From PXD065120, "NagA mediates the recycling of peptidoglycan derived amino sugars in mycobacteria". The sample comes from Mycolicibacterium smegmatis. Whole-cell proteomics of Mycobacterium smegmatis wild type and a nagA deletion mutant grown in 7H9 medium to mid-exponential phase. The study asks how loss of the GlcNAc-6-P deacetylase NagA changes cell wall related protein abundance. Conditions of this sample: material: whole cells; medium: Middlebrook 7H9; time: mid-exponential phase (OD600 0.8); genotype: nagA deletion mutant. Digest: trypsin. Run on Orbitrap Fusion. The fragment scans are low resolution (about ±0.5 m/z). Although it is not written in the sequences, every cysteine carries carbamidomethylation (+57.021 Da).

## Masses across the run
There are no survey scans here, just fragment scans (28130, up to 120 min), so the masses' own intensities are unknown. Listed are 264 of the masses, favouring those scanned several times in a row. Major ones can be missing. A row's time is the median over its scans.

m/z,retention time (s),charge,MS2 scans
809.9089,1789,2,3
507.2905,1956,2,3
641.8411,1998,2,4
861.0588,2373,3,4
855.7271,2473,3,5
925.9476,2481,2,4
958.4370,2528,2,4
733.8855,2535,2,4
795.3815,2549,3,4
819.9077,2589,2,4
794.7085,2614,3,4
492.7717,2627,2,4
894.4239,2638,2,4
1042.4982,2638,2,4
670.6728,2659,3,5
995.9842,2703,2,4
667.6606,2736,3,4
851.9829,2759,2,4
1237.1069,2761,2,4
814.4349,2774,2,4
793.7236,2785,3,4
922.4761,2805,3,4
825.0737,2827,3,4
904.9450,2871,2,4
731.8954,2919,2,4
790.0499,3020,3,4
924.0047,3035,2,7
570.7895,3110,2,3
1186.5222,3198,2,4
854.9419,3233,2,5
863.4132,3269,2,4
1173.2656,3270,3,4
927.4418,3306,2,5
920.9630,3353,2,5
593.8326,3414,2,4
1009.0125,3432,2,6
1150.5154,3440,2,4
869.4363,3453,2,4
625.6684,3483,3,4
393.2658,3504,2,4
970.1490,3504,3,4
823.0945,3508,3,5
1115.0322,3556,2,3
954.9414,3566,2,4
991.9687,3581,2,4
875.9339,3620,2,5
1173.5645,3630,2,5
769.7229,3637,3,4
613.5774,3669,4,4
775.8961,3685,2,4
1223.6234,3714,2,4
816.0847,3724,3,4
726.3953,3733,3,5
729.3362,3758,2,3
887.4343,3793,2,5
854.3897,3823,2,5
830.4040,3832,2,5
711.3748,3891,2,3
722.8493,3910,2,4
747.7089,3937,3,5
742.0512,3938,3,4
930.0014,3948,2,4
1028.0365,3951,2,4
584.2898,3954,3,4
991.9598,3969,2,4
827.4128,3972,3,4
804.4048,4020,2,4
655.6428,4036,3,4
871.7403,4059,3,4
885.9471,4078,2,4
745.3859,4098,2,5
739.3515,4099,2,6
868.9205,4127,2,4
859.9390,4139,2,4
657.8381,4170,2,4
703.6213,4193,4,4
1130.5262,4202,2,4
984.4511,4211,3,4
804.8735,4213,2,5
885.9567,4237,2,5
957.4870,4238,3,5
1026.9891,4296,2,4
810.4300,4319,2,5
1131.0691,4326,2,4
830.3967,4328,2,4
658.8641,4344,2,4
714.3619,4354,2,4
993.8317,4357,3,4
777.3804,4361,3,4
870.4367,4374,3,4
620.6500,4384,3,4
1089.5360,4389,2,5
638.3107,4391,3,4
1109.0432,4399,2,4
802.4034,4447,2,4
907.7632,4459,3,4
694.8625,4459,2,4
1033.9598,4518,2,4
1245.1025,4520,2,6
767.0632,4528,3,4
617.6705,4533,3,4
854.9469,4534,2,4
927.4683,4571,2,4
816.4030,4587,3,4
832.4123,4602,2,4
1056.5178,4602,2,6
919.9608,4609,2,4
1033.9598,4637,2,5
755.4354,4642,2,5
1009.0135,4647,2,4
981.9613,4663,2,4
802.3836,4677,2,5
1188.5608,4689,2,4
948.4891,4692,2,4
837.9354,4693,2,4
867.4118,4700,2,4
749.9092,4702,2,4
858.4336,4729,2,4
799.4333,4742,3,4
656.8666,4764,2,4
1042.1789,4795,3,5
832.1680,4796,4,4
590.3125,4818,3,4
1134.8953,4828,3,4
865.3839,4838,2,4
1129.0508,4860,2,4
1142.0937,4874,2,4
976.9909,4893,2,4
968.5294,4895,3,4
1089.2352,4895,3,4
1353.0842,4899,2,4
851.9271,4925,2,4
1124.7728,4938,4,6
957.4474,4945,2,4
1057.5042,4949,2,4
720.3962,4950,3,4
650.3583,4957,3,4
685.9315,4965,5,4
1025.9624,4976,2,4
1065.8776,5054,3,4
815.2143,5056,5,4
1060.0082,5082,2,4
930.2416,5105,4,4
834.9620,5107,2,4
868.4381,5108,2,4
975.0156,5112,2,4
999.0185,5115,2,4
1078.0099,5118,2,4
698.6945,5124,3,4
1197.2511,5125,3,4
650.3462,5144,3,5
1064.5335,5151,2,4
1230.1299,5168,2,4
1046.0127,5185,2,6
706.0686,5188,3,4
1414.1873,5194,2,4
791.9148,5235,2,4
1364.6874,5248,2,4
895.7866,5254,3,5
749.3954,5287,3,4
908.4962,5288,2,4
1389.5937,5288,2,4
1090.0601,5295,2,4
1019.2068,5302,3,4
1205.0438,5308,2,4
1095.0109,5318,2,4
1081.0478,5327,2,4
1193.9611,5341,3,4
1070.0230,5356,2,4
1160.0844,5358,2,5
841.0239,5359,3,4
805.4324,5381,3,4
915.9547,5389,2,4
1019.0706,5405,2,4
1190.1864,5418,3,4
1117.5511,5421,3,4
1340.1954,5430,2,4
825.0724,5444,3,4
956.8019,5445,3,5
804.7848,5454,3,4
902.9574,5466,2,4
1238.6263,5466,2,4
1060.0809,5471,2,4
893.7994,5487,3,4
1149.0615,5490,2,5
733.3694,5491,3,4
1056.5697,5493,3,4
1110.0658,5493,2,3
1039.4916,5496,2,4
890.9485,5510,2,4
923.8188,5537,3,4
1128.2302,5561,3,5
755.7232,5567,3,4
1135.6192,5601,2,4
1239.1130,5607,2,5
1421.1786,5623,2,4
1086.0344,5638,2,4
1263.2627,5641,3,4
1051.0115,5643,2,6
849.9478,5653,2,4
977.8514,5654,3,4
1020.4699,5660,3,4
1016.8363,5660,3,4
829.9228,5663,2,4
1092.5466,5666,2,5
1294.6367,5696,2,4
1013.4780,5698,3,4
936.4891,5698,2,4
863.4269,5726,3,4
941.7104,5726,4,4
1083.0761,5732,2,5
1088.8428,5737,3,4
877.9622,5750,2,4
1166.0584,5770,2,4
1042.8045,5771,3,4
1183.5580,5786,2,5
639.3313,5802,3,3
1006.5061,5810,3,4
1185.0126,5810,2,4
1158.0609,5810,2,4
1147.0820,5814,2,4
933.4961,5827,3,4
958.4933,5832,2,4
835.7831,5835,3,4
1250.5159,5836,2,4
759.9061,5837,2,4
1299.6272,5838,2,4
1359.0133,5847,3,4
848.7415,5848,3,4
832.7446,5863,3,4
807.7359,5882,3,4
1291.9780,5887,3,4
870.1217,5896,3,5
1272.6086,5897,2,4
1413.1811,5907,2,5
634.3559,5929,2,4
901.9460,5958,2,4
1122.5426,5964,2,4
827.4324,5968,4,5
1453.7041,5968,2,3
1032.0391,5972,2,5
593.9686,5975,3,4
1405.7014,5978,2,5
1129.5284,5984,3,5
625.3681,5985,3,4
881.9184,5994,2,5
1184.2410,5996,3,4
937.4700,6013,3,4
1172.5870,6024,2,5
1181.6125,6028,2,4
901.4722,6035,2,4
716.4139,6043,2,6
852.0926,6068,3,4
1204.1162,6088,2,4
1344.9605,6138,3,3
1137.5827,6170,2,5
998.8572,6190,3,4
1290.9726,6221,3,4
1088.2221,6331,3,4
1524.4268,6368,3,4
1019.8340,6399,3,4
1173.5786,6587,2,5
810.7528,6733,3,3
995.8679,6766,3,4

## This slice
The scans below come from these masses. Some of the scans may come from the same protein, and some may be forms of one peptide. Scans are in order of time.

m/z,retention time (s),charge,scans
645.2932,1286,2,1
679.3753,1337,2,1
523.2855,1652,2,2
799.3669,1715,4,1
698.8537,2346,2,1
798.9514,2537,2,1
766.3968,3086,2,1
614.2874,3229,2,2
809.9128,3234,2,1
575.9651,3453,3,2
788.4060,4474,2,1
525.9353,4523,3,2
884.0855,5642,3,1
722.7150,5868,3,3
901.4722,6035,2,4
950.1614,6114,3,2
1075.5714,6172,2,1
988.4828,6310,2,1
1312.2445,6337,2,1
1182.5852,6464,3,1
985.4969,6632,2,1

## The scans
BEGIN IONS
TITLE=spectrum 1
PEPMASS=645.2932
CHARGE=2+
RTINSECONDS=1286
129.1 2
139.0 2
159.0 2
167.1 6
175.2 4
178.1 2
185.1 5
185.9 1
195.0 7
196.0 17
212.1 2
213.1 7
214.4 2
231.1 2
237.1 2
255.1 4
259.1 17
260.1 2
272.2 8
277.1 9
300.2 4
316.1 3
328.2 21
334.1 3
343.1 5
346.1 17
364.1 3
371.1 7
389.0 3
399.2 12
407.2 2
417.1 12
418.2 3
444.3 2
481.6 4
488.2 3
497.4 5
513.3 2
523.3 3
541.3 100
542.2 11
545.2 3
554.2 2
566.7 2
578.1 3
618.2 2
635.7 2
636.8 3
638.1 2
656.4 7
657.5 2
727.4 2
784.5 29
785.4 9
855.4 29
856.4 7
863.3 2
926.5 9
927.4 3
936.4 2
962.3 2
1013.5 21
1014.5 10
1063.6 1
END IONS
Peptide: EM(ox)SAAGADPTAPR
Match probability: 0.99
Interpreted peaks: 175.2 y1, 259.1 b2-H2O, 272.2 y2, 277.1 b2, 343.1 y3, 346.1 b3-H2O, 364.1 b3, 417.1 b4-H2O, 444.3 y4, 488.2 b5-H2O, 523.3 y5-H2O, 541.3 y5, 542.2 y5 isotope, 545.2 b6-H2O, 656.4 y6, 657.5 y6 isotope, 784.5 y8, 785.4 y8 isotope, 855.4 y9, 856.4 y9 isotope, 926.5 y10, 927.4 y10 isotope, 1013.5 y11, 1014.5 y11 isotope

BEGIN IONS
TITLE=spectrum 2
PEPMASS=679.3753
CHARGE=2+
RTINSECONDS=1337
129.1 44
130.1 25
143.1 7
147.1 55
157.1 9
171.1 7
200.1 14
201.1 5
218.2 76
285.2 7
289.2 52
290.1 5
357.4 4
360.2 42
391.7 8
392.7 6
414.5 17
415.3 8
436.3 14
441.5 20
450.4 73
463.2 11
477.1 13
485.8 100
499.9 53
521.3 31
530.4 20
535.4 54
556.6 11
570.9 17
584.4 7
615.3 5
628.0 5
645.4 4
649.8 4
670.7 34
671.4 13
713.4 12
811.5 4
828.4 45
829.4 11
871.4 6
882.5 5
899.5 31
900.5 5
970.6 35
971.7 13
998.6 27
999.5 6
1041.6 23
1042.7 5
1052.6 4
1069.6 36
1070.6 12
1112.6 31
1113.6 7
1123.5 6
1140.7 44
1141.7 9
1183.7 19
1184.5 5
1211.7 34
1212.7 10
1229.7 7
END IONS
Peptide: RKEAVEDAVAAAK
Match probability: 0.99
Interpreted peaks: 129.1 a1, 147.1 y1, 200.1 y2-H2O, 218.2 y2, 285.2 b2, 289.2 y3, 357.4 b6++, 360.2 y4, 450.4 b8++, 499.9 b9++, 530.4 y6, 535.4 b10++, 570.9 b11++, 584.4 b5, 645.4 y7, 670.7 p-H2O++, 713.4 b6, 811.5 b7-NH3, 828.4 b7, 829.4 b7 isotope, 871.4 a8, 882.5 b8-NH3, 899.5 b8, 900.5 b8 isotope, 998.6 b9, 999.5 b9 isotope, 1041.6 a10, 1052.6 b10-NH3, 1069.6 b10, 1070.6 b10 isotope, 1123.5 b11-NH3, 1140.7 b11, 1141.7 b11 isotope, 1183.7 a12 or y12-H2O, 1211.7 b12, 1212.7 b12 isotope

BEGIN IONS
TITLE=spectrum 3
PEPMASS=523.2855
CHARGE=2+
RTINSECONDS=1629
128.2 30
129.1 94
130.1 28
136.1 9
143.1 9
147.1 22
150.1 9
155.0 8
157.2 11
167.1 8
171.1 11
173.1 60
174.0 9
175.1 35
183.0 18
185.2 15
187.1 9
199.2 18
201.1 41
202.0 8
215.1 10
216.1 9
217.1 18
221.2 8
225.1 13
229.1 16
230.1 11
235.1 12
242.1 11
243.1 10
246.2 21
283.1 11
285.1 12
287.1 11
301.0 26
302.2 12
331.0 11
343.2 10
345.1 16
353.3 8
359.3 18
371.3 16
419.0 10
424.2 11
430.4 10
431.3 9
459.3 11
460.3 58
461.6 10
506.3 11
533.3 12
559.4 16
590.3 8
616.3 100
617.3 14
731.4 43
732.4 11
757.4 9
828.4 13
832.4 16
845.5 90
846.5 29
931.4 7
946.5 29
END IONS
Peptide: VTNDGVTIAR
Match probability: 0.99
Interpreted peaks: 173.1 a2, 175.1 y1, 183.0 b2-H2O, 201.1 b2, 246.2 y2, 287.1 a3, 359.3 y3, 459.3 a5, 460.3 y4, 559.4 y5, 616.3 y6, 617.3 y6 isotope, 731.4 y7, 732.4 y7 isotope, 845.5 y8, 846.5 y8 isotope, 946.5 y9

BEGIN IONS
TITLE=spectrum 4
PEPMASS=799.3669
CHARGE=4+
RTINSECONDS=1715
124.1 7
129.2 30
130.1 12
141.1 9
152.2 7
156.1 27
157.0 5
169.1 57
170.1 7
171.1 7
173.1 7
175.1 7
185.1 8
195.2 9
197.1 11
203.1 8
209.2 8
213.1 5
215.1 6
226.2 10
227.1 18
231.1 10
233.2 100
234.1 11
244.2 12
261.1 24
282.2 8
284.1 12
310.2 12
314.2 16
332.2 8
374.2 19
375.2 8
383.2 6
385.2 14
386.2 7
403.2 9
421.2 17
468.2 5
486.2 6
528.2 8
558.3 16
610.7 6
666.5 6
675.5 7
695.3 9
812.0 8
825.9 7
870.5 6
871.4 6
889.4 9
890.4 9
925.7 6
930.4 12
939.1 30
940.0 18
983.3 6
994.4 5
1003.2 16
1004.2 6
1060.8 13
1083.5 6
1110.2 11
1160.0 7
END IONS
Peptide: M(ox)ILTTETAVVDKPADEDEHGHGHHHGHAH
Match probability: 0.99
Interpreted peaks: 156.1 y1, 209.2 y2-H2O, 227.1 y2, 233.2 a2, 261.1 b2, 374.2 b3, 403.2 y4-H2O, 421.2 y4, 558.3 y5 or b5-H2O, 610.7 y11++, 695.3 y6, 889.4 y8, 890.4 y16++, 939.1 y17++, 1003.2 y18++, 1060.8 y19++, 1083.5 y10, 1110.2 y20++

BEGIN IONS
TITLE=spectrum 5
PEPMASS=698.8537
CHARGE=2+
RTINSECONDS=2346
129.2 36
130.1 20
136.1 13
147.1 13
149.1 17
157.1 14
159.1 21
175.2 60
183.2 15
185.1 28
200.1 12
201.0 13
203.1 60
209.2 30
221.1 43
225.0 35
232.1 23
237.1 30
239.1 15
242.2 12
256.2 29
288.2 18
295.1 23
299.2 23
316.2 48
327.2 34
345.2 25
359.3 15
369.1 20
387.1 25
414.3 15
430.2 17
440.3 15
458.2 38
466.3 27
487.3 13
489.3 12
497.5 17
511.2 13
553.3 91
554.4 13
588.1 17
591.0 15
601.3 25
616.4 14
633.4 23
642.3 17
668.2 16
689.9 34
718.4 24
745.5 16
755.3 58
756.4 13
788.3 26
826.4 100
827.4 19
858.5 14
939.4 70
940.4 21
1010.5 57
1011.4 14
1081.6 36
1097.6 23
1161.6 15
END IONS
Peptide: MALAALASDSPHGR
Match probability: 0.99
Interpreted peaks: 157.1 y1-H2O, 175.2 y1, 185.1 b2-H2O, 203.1 b2, 232.1 y2, 288.2 a3, 316.2 b3, 359.3 a4, 369.1 y3 or b4-H2O, 387.1 b4, 430.2 a5, 440.3 b5-H2O, 458.2 b5, 466.3 y4, 553.3 y5, 554.4 y5 isotope, 633.4 y13++, 642.3 b7, 668.2 y6, 689.9 p-H2O++, 755.3 y7, 756.4 y7 isotope, 826.4 y8, 827.4 y8 isotope, 939.4 y9, 940.4 y9 isotope, 1010.5 y10, 1011.4 y10 isotope, 1081.6 y11

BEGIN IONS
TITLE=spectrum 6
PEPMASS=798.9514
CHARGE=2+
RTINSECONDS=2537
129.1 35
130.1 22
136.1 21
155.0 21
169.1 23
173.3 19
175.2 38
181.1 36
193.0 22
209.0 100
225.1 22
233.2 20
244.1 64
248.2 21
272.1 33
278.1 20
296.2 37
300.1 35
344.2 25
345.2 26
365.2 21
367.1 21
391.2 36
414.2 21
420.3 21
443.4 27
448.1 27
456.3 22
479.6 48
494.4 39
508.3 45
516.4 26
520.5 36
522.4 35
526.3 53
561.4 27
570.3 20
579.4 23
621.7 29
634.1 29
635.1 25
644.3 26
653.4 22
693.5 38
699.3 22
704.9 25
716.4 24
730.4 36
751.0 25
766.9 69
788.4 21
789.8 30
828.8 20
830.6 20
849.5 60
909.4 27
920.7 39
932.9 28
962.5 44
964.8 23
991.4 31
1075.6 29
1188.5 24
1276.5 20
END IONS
Peptide: HASIIILTSGTTGTPK
Match probability: 0.99
Interpreted peaks: 129.1 y1-H2O, 181.1 a2, 209.0 b2, 244.1 y2, 278.1 b3-H2O, 296.2 b3, 345.2 y3, 391.2 b4-H2O, 494.4 a5, 522.4 b5, 644.3 y7-NH3, 730.4 y15++ or b7-H2O, 789.8 p-H2O++, 849.5 y9 or b8, 962.5 y10, 1075.6 y11

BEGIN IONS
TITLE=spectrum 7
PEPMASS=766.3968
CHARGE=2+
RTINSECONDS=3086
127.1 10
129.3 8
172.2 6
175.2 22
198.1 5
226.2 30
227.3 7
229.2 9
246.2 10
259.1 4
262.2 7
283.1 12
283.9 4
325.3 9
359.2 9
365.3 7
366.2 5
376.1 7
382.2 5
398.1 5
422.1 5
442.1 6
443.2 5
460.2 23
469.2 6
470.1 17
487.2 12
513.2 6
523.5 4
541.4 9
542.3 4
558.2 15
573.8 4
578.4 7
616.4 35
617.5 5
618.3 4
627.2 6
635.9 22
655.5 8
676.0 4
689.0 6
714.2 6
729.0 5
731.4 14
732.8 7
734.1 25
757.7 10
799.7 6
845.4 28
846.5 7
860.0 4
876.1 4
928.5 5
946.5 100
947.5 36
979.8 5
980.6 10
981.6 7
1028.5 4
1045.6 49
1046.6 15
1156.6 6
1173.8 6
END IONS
Against scan 3, this peptide measures about 486.22 Da heavier. Shared peaks include that scan's y1, y2, y4, y6, y7, y8 and y9. Moved by the same mass: scan 3's y5 to 1045.6 (y10 here).
Peptide: FGGPQVTNDGVTIAR
Match probability: 0.99
Interpreted peaks: 175.2 y1, 229.2 y2-NH3, 246.2 y2, 262.2 b3, 359.2 b4 or y3, 460.2 y4, 469.2 b5-H2O, 470.1 b5-NH3, 487.2 b5, 523.5 y10++, 541.4 y5-H2O, 558.2 a6, 616.4 y6, 617.5 y6 isotope, 635.9 y12++, 655.5 y13-H2O++, 731.4 y7, 757.7 p-H2O++, 845.4 y8, 846.5 y8 isotope, 928.5 y9-H2O, 946.5 y9, 947.5 y9 isotope, 1028.5 y10-NH3, 1045.6 y10, 1046.6 y10 isotope

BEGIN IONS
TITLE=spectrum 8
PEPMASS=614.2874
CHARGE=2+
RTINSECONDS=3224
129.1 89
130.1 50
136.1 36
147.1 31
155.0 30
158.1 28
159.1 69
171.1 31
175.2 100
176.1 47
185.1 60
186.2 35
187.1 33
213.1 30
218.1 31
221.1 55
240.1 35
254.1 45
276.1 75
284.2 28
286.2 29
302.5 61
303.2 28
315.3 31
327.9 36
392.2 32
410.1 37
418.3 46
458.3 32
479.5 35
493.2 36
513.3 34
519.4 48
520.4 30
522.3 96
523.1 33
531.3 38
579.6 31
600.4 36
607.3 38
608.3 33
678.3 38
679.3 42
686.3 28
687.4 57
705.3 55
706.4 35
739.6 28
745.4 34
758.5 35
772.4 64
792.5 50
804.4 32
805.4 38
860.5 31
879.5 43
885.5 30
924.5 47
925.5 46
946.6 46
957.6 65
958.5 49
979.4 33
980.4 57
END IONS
Peptide: FTTSLADMADR
Match probability: 0.90
Interpreted peaks: 158.1 y1-NH3, 175.2 y1, 221.1 a2, 607.3 y5, 678.3 y6, 979.4 y9

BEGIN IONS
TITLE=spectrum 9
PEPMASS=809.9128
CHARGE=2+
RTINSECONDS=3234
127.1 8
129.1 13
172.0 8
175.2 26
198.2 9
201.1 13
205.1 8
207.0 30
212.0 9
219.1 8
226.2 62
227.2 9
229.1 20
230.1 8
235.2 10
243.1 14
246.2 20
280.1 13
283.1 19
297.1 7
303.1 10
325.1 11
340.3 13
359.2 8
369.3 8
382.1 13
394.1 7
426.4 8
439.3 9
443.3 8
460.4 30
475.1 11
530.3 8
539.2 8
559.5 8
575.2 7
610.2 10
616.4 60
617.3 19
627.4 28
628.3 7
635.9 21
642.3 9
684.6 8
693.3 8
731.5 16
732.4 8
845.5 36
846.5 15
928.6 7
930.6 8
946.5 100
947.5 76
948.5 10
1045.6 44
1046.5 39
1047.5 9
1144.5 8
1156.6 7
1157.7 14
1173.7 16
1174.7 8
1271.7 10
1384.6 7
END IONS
Relative to scan 7, this peptide measures about 87.03 Da heavier. Shared peaks include that scan's y2, y4, y6, y7, y8, y9, y10 and y12++.
Peptide: SFGGPQVTNDGVTIAR
Match probability: 0.99
Interpreted peaks: 175.2 y1, 207.0 a2, 229.1 y2-NH3, 235.2 b2, 246.2 y2, 359.2 y3, 443.3 y4-NH3, 460.4 y4, 559.5 y5, 616.4 y6, 617.3 y6 isotope, 635.9 y12++, 731.5 y7, 732.4 y7 isotope, 845.5 y8, 846.5 y8 isotope, 928.6 y9-H2O, 946.5 y9, 947.5 y9 isotope, 1045.6 y10, 1156.6 y11-NH3, 1173.7 y11, 1174.7 y11 isotope

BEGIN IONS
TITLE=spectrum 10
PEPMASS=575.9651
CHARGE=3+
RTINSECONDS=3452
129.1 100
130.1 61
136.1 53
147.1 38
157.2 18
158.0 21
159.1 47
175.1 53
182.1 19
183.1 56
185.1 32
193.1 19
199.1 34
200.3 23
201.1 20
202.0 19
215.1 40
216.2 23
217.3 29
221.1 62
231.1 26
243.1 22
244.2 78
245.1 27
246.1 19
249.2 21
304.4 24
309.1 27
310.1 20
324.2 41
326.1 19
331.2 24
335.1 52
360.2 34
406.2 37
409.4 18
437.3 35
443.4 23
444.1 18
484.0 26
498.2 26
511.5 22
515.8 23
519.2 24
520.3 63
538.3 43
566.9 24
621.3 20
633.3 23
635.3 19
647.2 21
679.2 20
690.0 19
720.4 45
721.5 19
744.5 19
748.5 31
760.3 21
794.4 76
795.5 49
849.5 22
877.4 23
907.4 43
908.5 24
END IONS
Peptide: WHLTPLEESNLASTK
Match probability: 0.99
Interpreted peaks: 129.1 y1-H2O, 147.1 y1, 159.1 imm W, 231.1 y2-NH3, 324.2 b2, 335.1 y3, 406.2 y4, 437.3 b3, 519.2 y5, 520.3 b4-H2O, 538.3 b4, 633.3 y6, 635.3 b5, 720.4 y7, 721.5 y7 isotope, 748.5 b6, 877.4 b7

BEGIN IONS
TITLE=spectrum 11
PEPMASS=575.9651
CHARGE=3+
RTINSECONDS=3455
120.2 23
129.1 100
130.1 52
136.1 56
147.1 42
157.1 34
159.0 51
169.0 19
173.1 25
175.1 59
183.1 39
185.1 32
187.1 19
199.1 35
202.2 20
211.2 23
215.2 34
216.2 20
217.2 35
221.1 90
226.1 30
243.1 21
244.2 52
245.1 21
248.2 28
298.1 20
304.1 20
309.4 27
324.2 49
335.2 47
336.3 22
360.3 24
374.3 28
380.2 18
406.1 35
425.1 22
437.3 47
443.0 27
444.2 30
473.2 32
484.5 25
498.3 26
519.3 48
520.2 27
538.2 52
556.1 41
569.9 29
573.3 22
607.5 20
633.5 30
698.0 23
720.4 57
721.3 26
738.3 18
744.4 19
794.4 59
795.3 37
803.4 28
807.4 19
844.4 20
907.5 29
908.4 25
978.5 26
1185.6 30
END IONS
The same precursor as scan 10 and at about the same time. Recurring here: scan 10's b3, b4, y1, y3, y4, y5, y6 and y7.
Peptide: WHLTPLEESNLASTK
Match probability: 0.99
Interpreted peaks: 129.1 y1-H2O, 147.1 y1, 159.0 imm W, 248.2 y2, 324.2 b2, 335.2 y3, 406.1 y4, 425.1 y8++, 437.3 b3, 519.3 y5, 538.2 b4, 569.9 p-H2O+++, 633.5 y6, 720.4 y7, 721.3 y7 isotope, 978.5 y9

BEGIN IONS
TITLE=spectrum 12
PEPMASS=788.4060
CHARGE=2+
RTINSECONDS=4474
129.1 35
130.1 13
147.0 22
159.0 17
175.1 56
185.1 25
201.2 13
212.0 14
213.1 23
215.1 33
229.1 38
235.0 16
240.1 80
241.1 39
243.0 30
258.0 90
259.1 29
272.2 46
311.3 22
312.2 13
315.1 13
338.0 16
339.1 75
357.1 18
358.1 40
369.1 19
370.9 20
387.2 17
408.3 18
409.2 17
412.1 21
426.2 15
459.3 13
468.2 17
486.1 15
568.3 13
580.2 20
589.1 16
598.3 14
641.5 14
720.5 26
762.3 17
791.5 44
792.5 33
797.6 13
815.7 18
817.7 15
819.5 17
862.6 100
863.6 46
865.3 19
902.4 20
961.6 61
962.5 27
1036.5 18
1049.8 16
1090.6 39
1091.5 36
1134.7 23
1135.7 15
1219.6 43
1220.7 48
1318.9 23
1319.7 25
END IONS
Peptide: EQVEEVAAMTTLVR
Match probability: 0.99
Interpreted peaks: 175.1 y1, 240.1 b2-H2O, 258.0 b2, 339.1 b3-H2O, 357.1 b3, 387.2 y3, 468.2 b4-H2O, 486.1 b4, 589.1 y5, 598.3 b5-NH3, 720.5 y6, 791.5 y7, 862.6 y8, 863.6 y8 isotope, 961.6 y9, 962.5 y9 isotope, 1090.6 y10, 1219.6 y11, 1318.9 y12

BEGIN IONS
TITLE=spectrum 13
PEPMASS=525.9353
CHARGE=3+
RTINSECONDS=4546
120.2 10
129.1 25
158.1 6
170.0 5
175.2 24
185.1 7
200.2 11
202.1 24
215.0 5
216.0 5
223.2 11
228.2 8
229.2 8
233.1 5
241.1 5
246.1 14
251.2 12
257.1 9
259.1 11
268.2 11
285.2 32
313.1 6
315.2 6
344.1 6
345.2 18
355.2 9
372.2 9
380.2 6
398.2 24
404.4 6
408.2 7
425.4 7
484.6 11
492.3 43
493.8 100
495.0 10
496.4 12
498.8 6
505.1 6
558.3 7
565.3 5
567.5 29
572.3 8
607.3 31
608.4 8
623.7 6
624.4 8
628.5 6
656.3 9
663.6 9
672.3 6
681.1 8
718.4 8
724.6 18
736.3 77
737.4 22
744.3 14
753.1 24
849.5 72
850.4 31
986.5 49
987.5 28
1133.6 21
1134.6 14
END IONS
Peptide: AGSNLFHIEDFVAR
Match probability: 0.99
Interpreted peaks: 120.2 imm F, 129.1 b2, 158.1 y1-NH3, 175.2 y1, 228.2 y2-H2O, 246.1 y2, 313.1 b4-NH3, 345.2 y3, 355.2 b7-H2O++, 492.3 y4, 493.8 y8++, 558.3 y9-H2O++, 567.5 y9++, 572.3 b6-H2O, 607.3 y5, 608.4 y5 isotope, 623.7 y10++, 681.1 y11++, 718.4 y6-H2O, 724.6 y12++, 736.3 y6, 737.4 y6 isotope, 753.1 y13++, 849.5 y7, 850.4 y7 isotope, 986.5 y8, 987.5 y8 isotope, 1133.6 y9, 1134.6 y9 isotope

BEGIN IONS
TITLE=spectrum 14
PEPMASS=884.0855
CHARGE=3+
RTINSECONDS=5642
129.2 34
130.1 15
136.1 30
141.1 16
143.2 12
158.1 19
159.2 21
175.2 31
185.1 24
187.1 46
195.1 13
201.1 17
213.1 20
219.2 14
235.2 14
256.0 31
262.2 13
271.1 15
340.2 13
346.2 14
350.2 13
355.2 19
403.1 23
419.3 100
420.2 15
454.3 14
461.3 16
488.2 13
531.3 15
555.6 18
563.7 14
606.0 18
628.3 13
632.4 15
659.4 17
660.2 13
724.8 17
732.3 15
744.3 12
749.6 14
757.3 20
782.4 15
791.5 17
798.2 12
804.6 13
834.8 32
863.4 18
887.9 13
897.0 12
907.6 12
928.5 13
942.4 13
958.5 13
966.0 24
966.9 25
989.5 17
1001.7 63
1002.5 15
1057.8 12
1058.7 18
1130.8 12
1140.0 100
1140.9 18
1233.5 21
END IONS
Peptide: GESVYLAYVSGNRDEEVFTDPFR
Match probability: 0.99
Interpreted peaks: 136.1 imm Y, 158.1 y1-NH3, 159.2 a2, 175.2 y1, 187.1 b2, 256.0 b3-H2O, 355.2 b4-H2O, 419.3 y3, 420.2 y3 isotope, 563.7 b11++, 782.4 y6, 791.5 y13++, 834.8 y14++, 966.0 y16++, 1001.7 y17++, 1140.0 y19++

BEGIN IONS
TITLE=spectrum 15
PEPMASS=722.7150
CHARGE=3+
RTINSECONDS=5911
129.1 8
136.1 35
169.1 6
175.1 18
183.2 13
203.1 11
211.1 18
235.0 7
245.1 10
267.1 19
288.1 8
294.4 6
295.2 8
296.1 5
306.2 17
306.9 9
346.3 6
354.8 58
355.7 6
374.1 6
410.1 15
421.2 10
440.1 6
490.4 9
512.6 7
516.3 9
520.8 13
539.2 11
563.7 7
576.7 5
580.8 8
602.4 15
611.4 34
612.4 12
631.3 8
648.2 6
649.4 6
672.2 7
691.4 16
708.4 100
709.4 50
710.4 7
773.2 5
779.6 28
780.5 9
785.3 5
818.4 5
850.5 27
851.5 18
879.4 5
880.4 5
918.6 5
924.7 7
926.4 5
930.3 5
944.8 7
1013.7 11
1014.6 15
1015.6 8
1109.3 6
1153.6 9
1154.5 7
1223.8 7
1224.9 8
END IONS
Peptide: M(ox)FDEFKEPLYAAPPLLLR
Match probability: 0.99
Interpreted peaks: 136.1 imm Y, 175.1 y1, 267.1 a2, 288.1 y2, 295.2 b2, 306.2 y5++, 354.8 y6++, 410.1 b3, 520.8 b8++, 539.2 b4, 611.4 y5, 691.4 y6-NH3, 708.4 y6, 709.4 y6 isotope, 779.6 y7, 780.5 y7 isotope, 850.5 y8, 851.5 y8 isotope, 926.4 b7-NH3, 1013.7 y9, 1153.6 b9, 1154.5 b9 isotope, 1223.8 y11

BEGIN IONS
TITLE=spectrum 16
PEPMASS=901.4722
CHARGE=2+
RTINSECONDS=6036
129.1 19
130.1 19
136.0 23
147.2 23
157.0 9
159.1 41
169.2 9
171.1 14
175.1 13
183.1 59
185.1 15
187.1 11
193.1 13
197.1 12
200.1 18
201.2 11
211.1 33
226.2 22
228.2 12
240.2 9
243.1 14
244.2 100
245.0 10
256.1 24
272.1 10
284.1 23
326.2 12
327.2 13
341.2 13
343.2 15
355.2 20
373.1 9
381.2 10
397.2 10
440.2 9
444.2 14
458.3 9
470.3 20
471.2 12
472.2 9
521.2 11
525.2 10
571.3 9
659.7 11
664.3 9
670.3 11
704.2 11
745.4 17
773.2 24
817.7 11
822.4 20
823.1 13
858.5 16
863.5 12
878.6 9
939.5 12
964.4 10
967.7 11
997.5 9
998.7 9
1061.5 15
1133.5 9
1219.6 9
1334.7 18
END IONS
Peptide: LPWADGTVVYELDVPK
Match probability: 0.99
Interpreted peaks: 129.1 y1-H2O, 136.0 imm Y, 147.2 y1, 159.1 imm W, 183.1 a2, 193.1 b2-H2O, 211.1 b2, 226.2 y2-H2O, 244.2 y2, 343.2 y3, 397.2 b3, 440.2 a4 or y4-H2O, 458.3 y4, 571.3 y5, 822.4 b8-H2O, 863.5 y7, 939.5 b9, 1061.5 y9, 1219.6 y11, 1334.7 y12

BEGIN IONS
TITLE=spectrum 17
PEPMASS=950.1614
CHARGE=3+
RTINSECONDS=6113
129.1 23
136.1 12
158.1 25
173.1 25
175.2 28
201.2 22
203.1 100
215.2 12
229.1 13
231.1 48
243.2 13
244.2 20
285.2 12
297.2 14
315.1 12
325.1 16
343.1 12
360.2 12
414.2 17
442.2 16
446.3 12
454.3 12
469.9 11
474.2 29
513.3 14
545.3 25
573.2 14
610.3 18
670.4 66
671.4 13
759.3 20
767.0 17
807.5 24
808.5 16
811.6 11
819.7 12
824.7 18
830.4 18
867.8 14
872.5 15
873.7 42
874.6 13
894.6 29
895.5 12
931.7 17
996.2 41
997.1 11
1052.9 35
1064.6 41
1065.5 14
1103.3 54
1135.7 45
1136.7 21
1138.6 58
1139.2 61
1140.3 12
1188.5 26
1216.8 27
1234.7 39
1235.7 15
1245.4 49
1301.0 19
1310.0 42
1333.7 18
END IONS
Peptide: MVEGGVATIEDVDKAVVAGLSHPMGPLR
Match probability: 0.99
Interpreted peaks: 175.2 y1, 203.1 a2, 231.1 b2, 360.2 b3, 442.2 y4, 446.3 a5, 474.2 b5, 545.3 a6, 573.2 b6 or y5, 670.4 y6, 671.4 y6 isotope, 767.0 y15++, 807.5 y7, 808.5 y7 isotope, 811.6 y24+++, 873.7 y26+++ or y17++, 894.6 y8, 895.5 y8 isotope, 931.7 y18++, 996.2 y19++, 1052.9 y20++, 1064.6 y10, 1065.5 y10 isotope, 1103.3 y21++, 1135.7 y11, 1136.7 y11 isotope, 1138.6 y22++ or b23++, 1188.5 y23++, 1216.8 y24++, 1234.7 y12, 1235.7 y12 isotope, 1245.4 y25++, 1310.0 y26++, 1333.7 y13

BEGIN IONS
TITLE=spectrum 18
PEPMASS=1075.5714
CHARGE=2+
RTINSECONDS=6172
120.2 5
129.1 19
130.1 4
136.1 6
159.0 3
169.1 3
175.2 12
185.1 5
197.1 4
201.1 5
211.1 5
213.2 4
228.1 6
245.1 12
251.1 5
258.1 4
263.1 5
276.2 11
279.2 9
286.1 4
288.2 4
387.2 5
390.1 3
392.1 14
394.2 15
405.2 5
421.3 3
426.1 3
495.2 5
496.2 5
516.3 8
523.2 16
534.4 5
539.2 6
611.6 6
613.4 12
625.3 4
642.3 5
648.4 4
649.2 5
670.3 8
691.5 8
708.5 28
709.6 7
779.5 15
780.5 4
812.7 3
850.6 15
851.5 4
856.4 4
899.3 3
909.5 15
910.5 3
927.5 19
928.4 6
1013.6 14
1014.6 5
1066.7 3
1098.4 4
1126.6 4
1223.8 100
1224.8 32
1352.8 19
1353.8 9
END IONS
Compared with scan 15, the neutral mass is about 15.99 Da lighter. Shared peaks include scan 15's y1, y2, y5, y6, y7, y8, y9 and y11. Shifted by that mass: that scan's b2 to 279.2, b3 to 394.2, b4 to 523.2.
Peptide: MFDEFKEPLYAAPPLLLR
Match probability: 0.99
Interpreted peaks: 120.2 imm F, 136.1 imm Y, 175.2 y1, 251.1 a2, 279.2 b2, 288.2 y2, 394.2 b3, 495.2 a4, 523.2 b4, 611.6 y5, 642.3 a5, 670.3 b5, 691.5 y6-NH3, 708.5 y6, 709.6 y6 isotope, 779.5 y7, 850.6 y8, 851.5 y8 isotope, 909.5 b7-H2O, 927.5 b7, 928.4 b7 isotope, 1013.6 y9, 1014.6 y9 isotope, 1066.7 p-H2O++, 1223.8 y11, 1224.8 y11 isotope, 1352.8 y12, 1353.8 y12 isotope

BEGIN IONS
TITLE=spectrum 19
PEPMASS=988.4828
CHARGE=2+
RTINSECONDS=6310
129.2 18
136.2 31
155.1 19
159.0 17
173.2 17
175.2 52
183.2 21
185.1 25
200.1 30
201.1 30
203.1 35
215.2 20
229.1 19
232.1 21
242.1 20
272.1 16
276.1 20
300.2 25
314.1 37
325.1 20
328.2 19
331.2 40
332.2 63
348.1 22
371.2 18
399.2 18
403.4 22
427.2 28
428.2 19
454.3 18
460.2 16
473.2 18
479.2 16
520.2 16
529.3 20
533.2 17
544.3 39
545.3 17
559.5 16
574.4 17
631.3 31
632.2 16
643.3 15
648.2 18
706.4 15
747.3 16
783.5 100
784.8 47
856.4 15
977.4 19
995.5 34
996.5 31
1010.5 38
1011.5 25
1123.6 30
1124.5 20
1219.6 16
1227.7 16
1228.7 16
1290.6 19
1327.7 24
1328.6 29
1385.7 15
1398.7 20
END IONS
Peptide: MAEVFAGFLSYTDAQIGR
Match probability: 0.99
Interpreted peaks: 136.2 imm Y, 175.2 y1, 185.1 b2-H2O, 203.1 b2, 215.2 y2-NH3, 232.1 y2, 314.1 b3-H2O, 328.2 y3-NH3, 332.2 b3, 473.2 y4, 544.3 y5, 545.3 y5 isotope, 631.3 b6-H2O, 632.2 b6-H2O isotope, 706.4 b7, 1010.5 y9, 1011.5 y9 isotope, 1123.6 y10, 1124.5 y10 isotope, 1327.7 y12, 1398.7 y13

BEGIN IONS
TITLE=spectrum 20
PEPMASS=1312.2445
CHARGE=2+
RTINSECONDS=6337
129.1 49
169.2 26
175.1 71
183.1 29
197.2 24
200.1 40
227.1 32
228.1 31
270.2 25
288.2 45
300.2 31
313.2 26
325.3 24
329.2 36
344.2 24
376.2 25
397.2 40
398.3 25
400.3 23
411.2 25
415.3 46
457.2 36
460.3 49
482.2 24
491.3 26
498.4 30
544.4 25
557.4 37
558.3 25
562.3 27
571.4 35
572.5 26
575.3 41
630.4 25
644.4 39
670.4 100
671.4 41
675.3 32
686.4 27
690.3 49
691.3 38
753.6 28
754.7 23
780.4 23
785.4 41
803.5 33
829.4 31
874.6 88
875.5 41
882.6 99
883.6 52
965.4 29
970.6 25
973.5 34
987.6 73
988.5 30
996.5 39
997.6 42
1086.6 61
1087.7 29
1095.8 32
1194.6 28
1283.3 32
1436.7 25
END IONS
Peptide: KAFLDDLAIVTGGQVVNPDVGLLLR
Match probability: 0.99
Interpreted peaks: 175.1 y1, 183.1 b2-NH3, 200.1 b2, 270.2 y2-H2O, 288.2 y2, 329.2 b3-H2O, 460.3 b4, 571.4 y5, 575.3 b5, 670.4 y6, 671.4 y6 isotope, 690.3 b6, 785.4 y7 or b7-H2O, 803.5 b7, 874.6 b8, 875.5 b8 isotope, 882.6 y8, 883.6 y8 isotope, 970.6 b9-NH3, 987.6 b9, 988.5 b9 isotope, 996.5 y9, 1086.6 b10, 1087.7 b10 isotope, 1095.8 y10, 1194.6 y11, 1436.7 y14

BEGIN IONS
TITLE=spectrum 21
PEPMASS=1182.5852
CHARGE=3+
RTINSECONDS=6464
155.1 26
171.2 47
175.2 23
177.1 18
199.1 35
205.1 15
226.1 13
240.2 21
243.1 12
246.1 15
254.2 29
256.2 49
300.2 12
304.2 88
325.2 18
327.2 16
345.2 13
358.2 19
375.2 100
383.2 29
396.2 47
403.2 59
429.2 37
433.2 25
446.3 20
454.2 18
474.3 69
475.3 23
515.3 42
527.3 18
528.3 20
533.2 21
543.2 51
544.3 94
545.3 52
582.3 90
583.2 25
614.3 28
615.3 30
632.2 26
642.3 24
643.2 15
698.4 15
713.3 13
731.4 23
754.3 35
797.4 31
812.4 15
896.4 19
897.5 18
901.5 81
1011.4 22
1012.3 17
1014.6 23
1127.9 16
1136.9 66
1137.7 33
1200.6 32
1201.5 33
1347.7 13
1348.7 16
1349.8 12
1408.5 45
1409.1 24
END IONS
Peptide: VVGFVASAPGFGGQPGVVNGASELFGEIFGDAGAHAR as its M+1 isotope
Match probability: 0.90
Interpreted peaks: 171.2 a2, 175.2 y1, 199.1 b2, 246.1 y2, 256.2 b3, 375.2 a4, 383.2 y3, 403.2 b4, 454.2 y4, 474.3 a5, 582.3 y6, 583.2 y6 isotope, 642.3 b7-H2O, 713.3 b8-H2O, 731.4 b8, 754.3 y8, 901.5 y9, 1014.6 y10 or b11-H2O, 1200.6 y12, 1201.5 b26++, 1347.7 y13

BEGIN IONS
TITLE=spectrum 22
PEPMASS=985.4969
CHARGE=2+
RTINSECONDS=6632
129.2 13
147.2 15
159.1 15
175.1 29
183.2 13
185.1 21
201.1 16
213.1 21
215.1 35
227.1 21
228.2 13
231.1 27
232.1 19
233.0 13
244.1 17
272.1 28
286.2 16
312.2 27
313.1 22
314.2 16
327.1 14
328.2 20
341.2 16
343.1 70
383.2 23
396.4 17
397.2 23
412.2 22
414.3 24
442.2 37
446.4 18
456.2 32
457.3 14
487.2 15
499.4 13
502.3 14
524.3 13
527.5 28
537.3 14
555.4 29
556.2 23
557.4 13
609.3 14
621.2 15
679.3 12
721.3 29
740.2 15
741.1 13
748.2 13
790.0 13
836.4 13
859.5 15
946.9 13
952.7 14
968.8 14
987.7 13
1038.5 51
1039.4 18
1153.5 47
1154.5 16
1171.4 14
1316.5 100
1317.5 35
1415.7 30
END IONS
Peptide: AGVDVLVYDTTDAFVTAGR
Match probability: 0.99
Interpreted peaks: 129.2 b2, 175.1 y1, 215.1 y2-NH3, 232.1 y2, 286.2 y3-NH3, 343.1 b4, 414.3 a5, 442.2 b5, 537.3 b6-H2O, 555.4 b6, 721.3 y7, 836.4 y8, 1038.5 y10, 1039.4 y10 isotope, 1153.5 y11, 1154.5 y11 isotope, 1316.5 y12, 1317.5 y12 isotope, 1415.7 y13

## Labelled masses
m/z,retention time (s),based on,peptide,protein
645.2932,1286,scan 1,EM(ox)SAAGADPTAPR,bfrB
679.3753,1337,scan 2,RKEAVEDAVAAAK,groEL1
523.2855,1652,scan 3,VTNDGVTIAR,groEL1
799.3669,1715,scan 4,M(ox)ILTTETAVVDKPADEDEHGHGHHHGHAH,groEL1
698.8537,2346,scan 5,MALAALASDSPHGR,Putative gluconeogenesis factor (I7G8D5)
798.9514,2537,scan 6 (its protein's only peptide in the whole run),HASIIILTSGTTGTPK,fadD2 (rests on one peptide)
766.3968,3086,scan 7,FGGPQVTNDGVTIAR,groEL1
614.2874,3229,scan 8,FTTSLADMADR,fadB2
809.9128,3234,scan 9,SFGGPQVTNDGVTIAR,groEL1
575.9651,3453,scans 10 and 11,WHLTPLEESNLASTK,atsA
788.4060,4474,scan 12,EQVEEVAAMTTLVR,bfrB
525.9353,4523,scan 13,AGSNLFHIEDFVAR,bfrB
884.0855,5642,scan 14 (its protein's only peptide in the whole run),GESVYLAYVSGNRDEEVFTDPFR,Steroid C26-monooxygenase (A0QSC5) (rests on one peptide)
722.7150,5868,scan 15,M(ox)FDEFKEPLYAAPPLLLR,fadB2
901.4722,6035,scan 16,LPWADGTVVYELDVPK,MSMEG_0614
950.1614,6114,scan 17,MVEGGVATIEDVDKAVVAGLSHPMGPLR,fadB2
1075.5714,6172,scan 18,MFDEFKEPLYAAPPLLLR,fadB2
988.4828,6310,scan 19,MAEVFAGFLSYTDAQIGR,atsA
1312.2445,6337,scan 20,KAFLDDLAIVTGGQVVNPDVGLLLR,groEL1
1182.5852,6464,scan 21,VVGFVASAPGFGGQPGVVNGASELFGEIFGDAGAHAR as its M+1 isotope,Endoribonuclease L-PSP family (I7FUB6)
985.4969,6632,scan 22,AGVDVLVYDTTDAFVTAGR,fadB2

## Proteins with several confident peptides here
- Scans 1, 12 and 13: 3 peptides of Ferritin BfrB (bfrB, A0R647). These scans cover residues 131-144 and 149-175 of its 181 residues.
- Scans 2, 3, 4, 7, 9 and 20: 6 peptides of Chaperonin GroEL 1 (groEL1, A0QSS4). These scans cover residues 42-57, 284-308, 390-402 and 512-540 of its 540 residues.
- Scans 8, 15, 17, 18 and 22: 4 peptides of 3-hydroxybutyryl-CoA dehydrogenase FadB2 (fadB2, I7F734). These scans cover residues 27-45, 75-85, 207-234 and 251-268 of its 286 residues.
- Scans 10, 11 and 19: 2 peptides of Arylsulfatase AtsA (atsA, I7G5N7). These scans cover residues 141-155 and 319-336 of its 786 residues.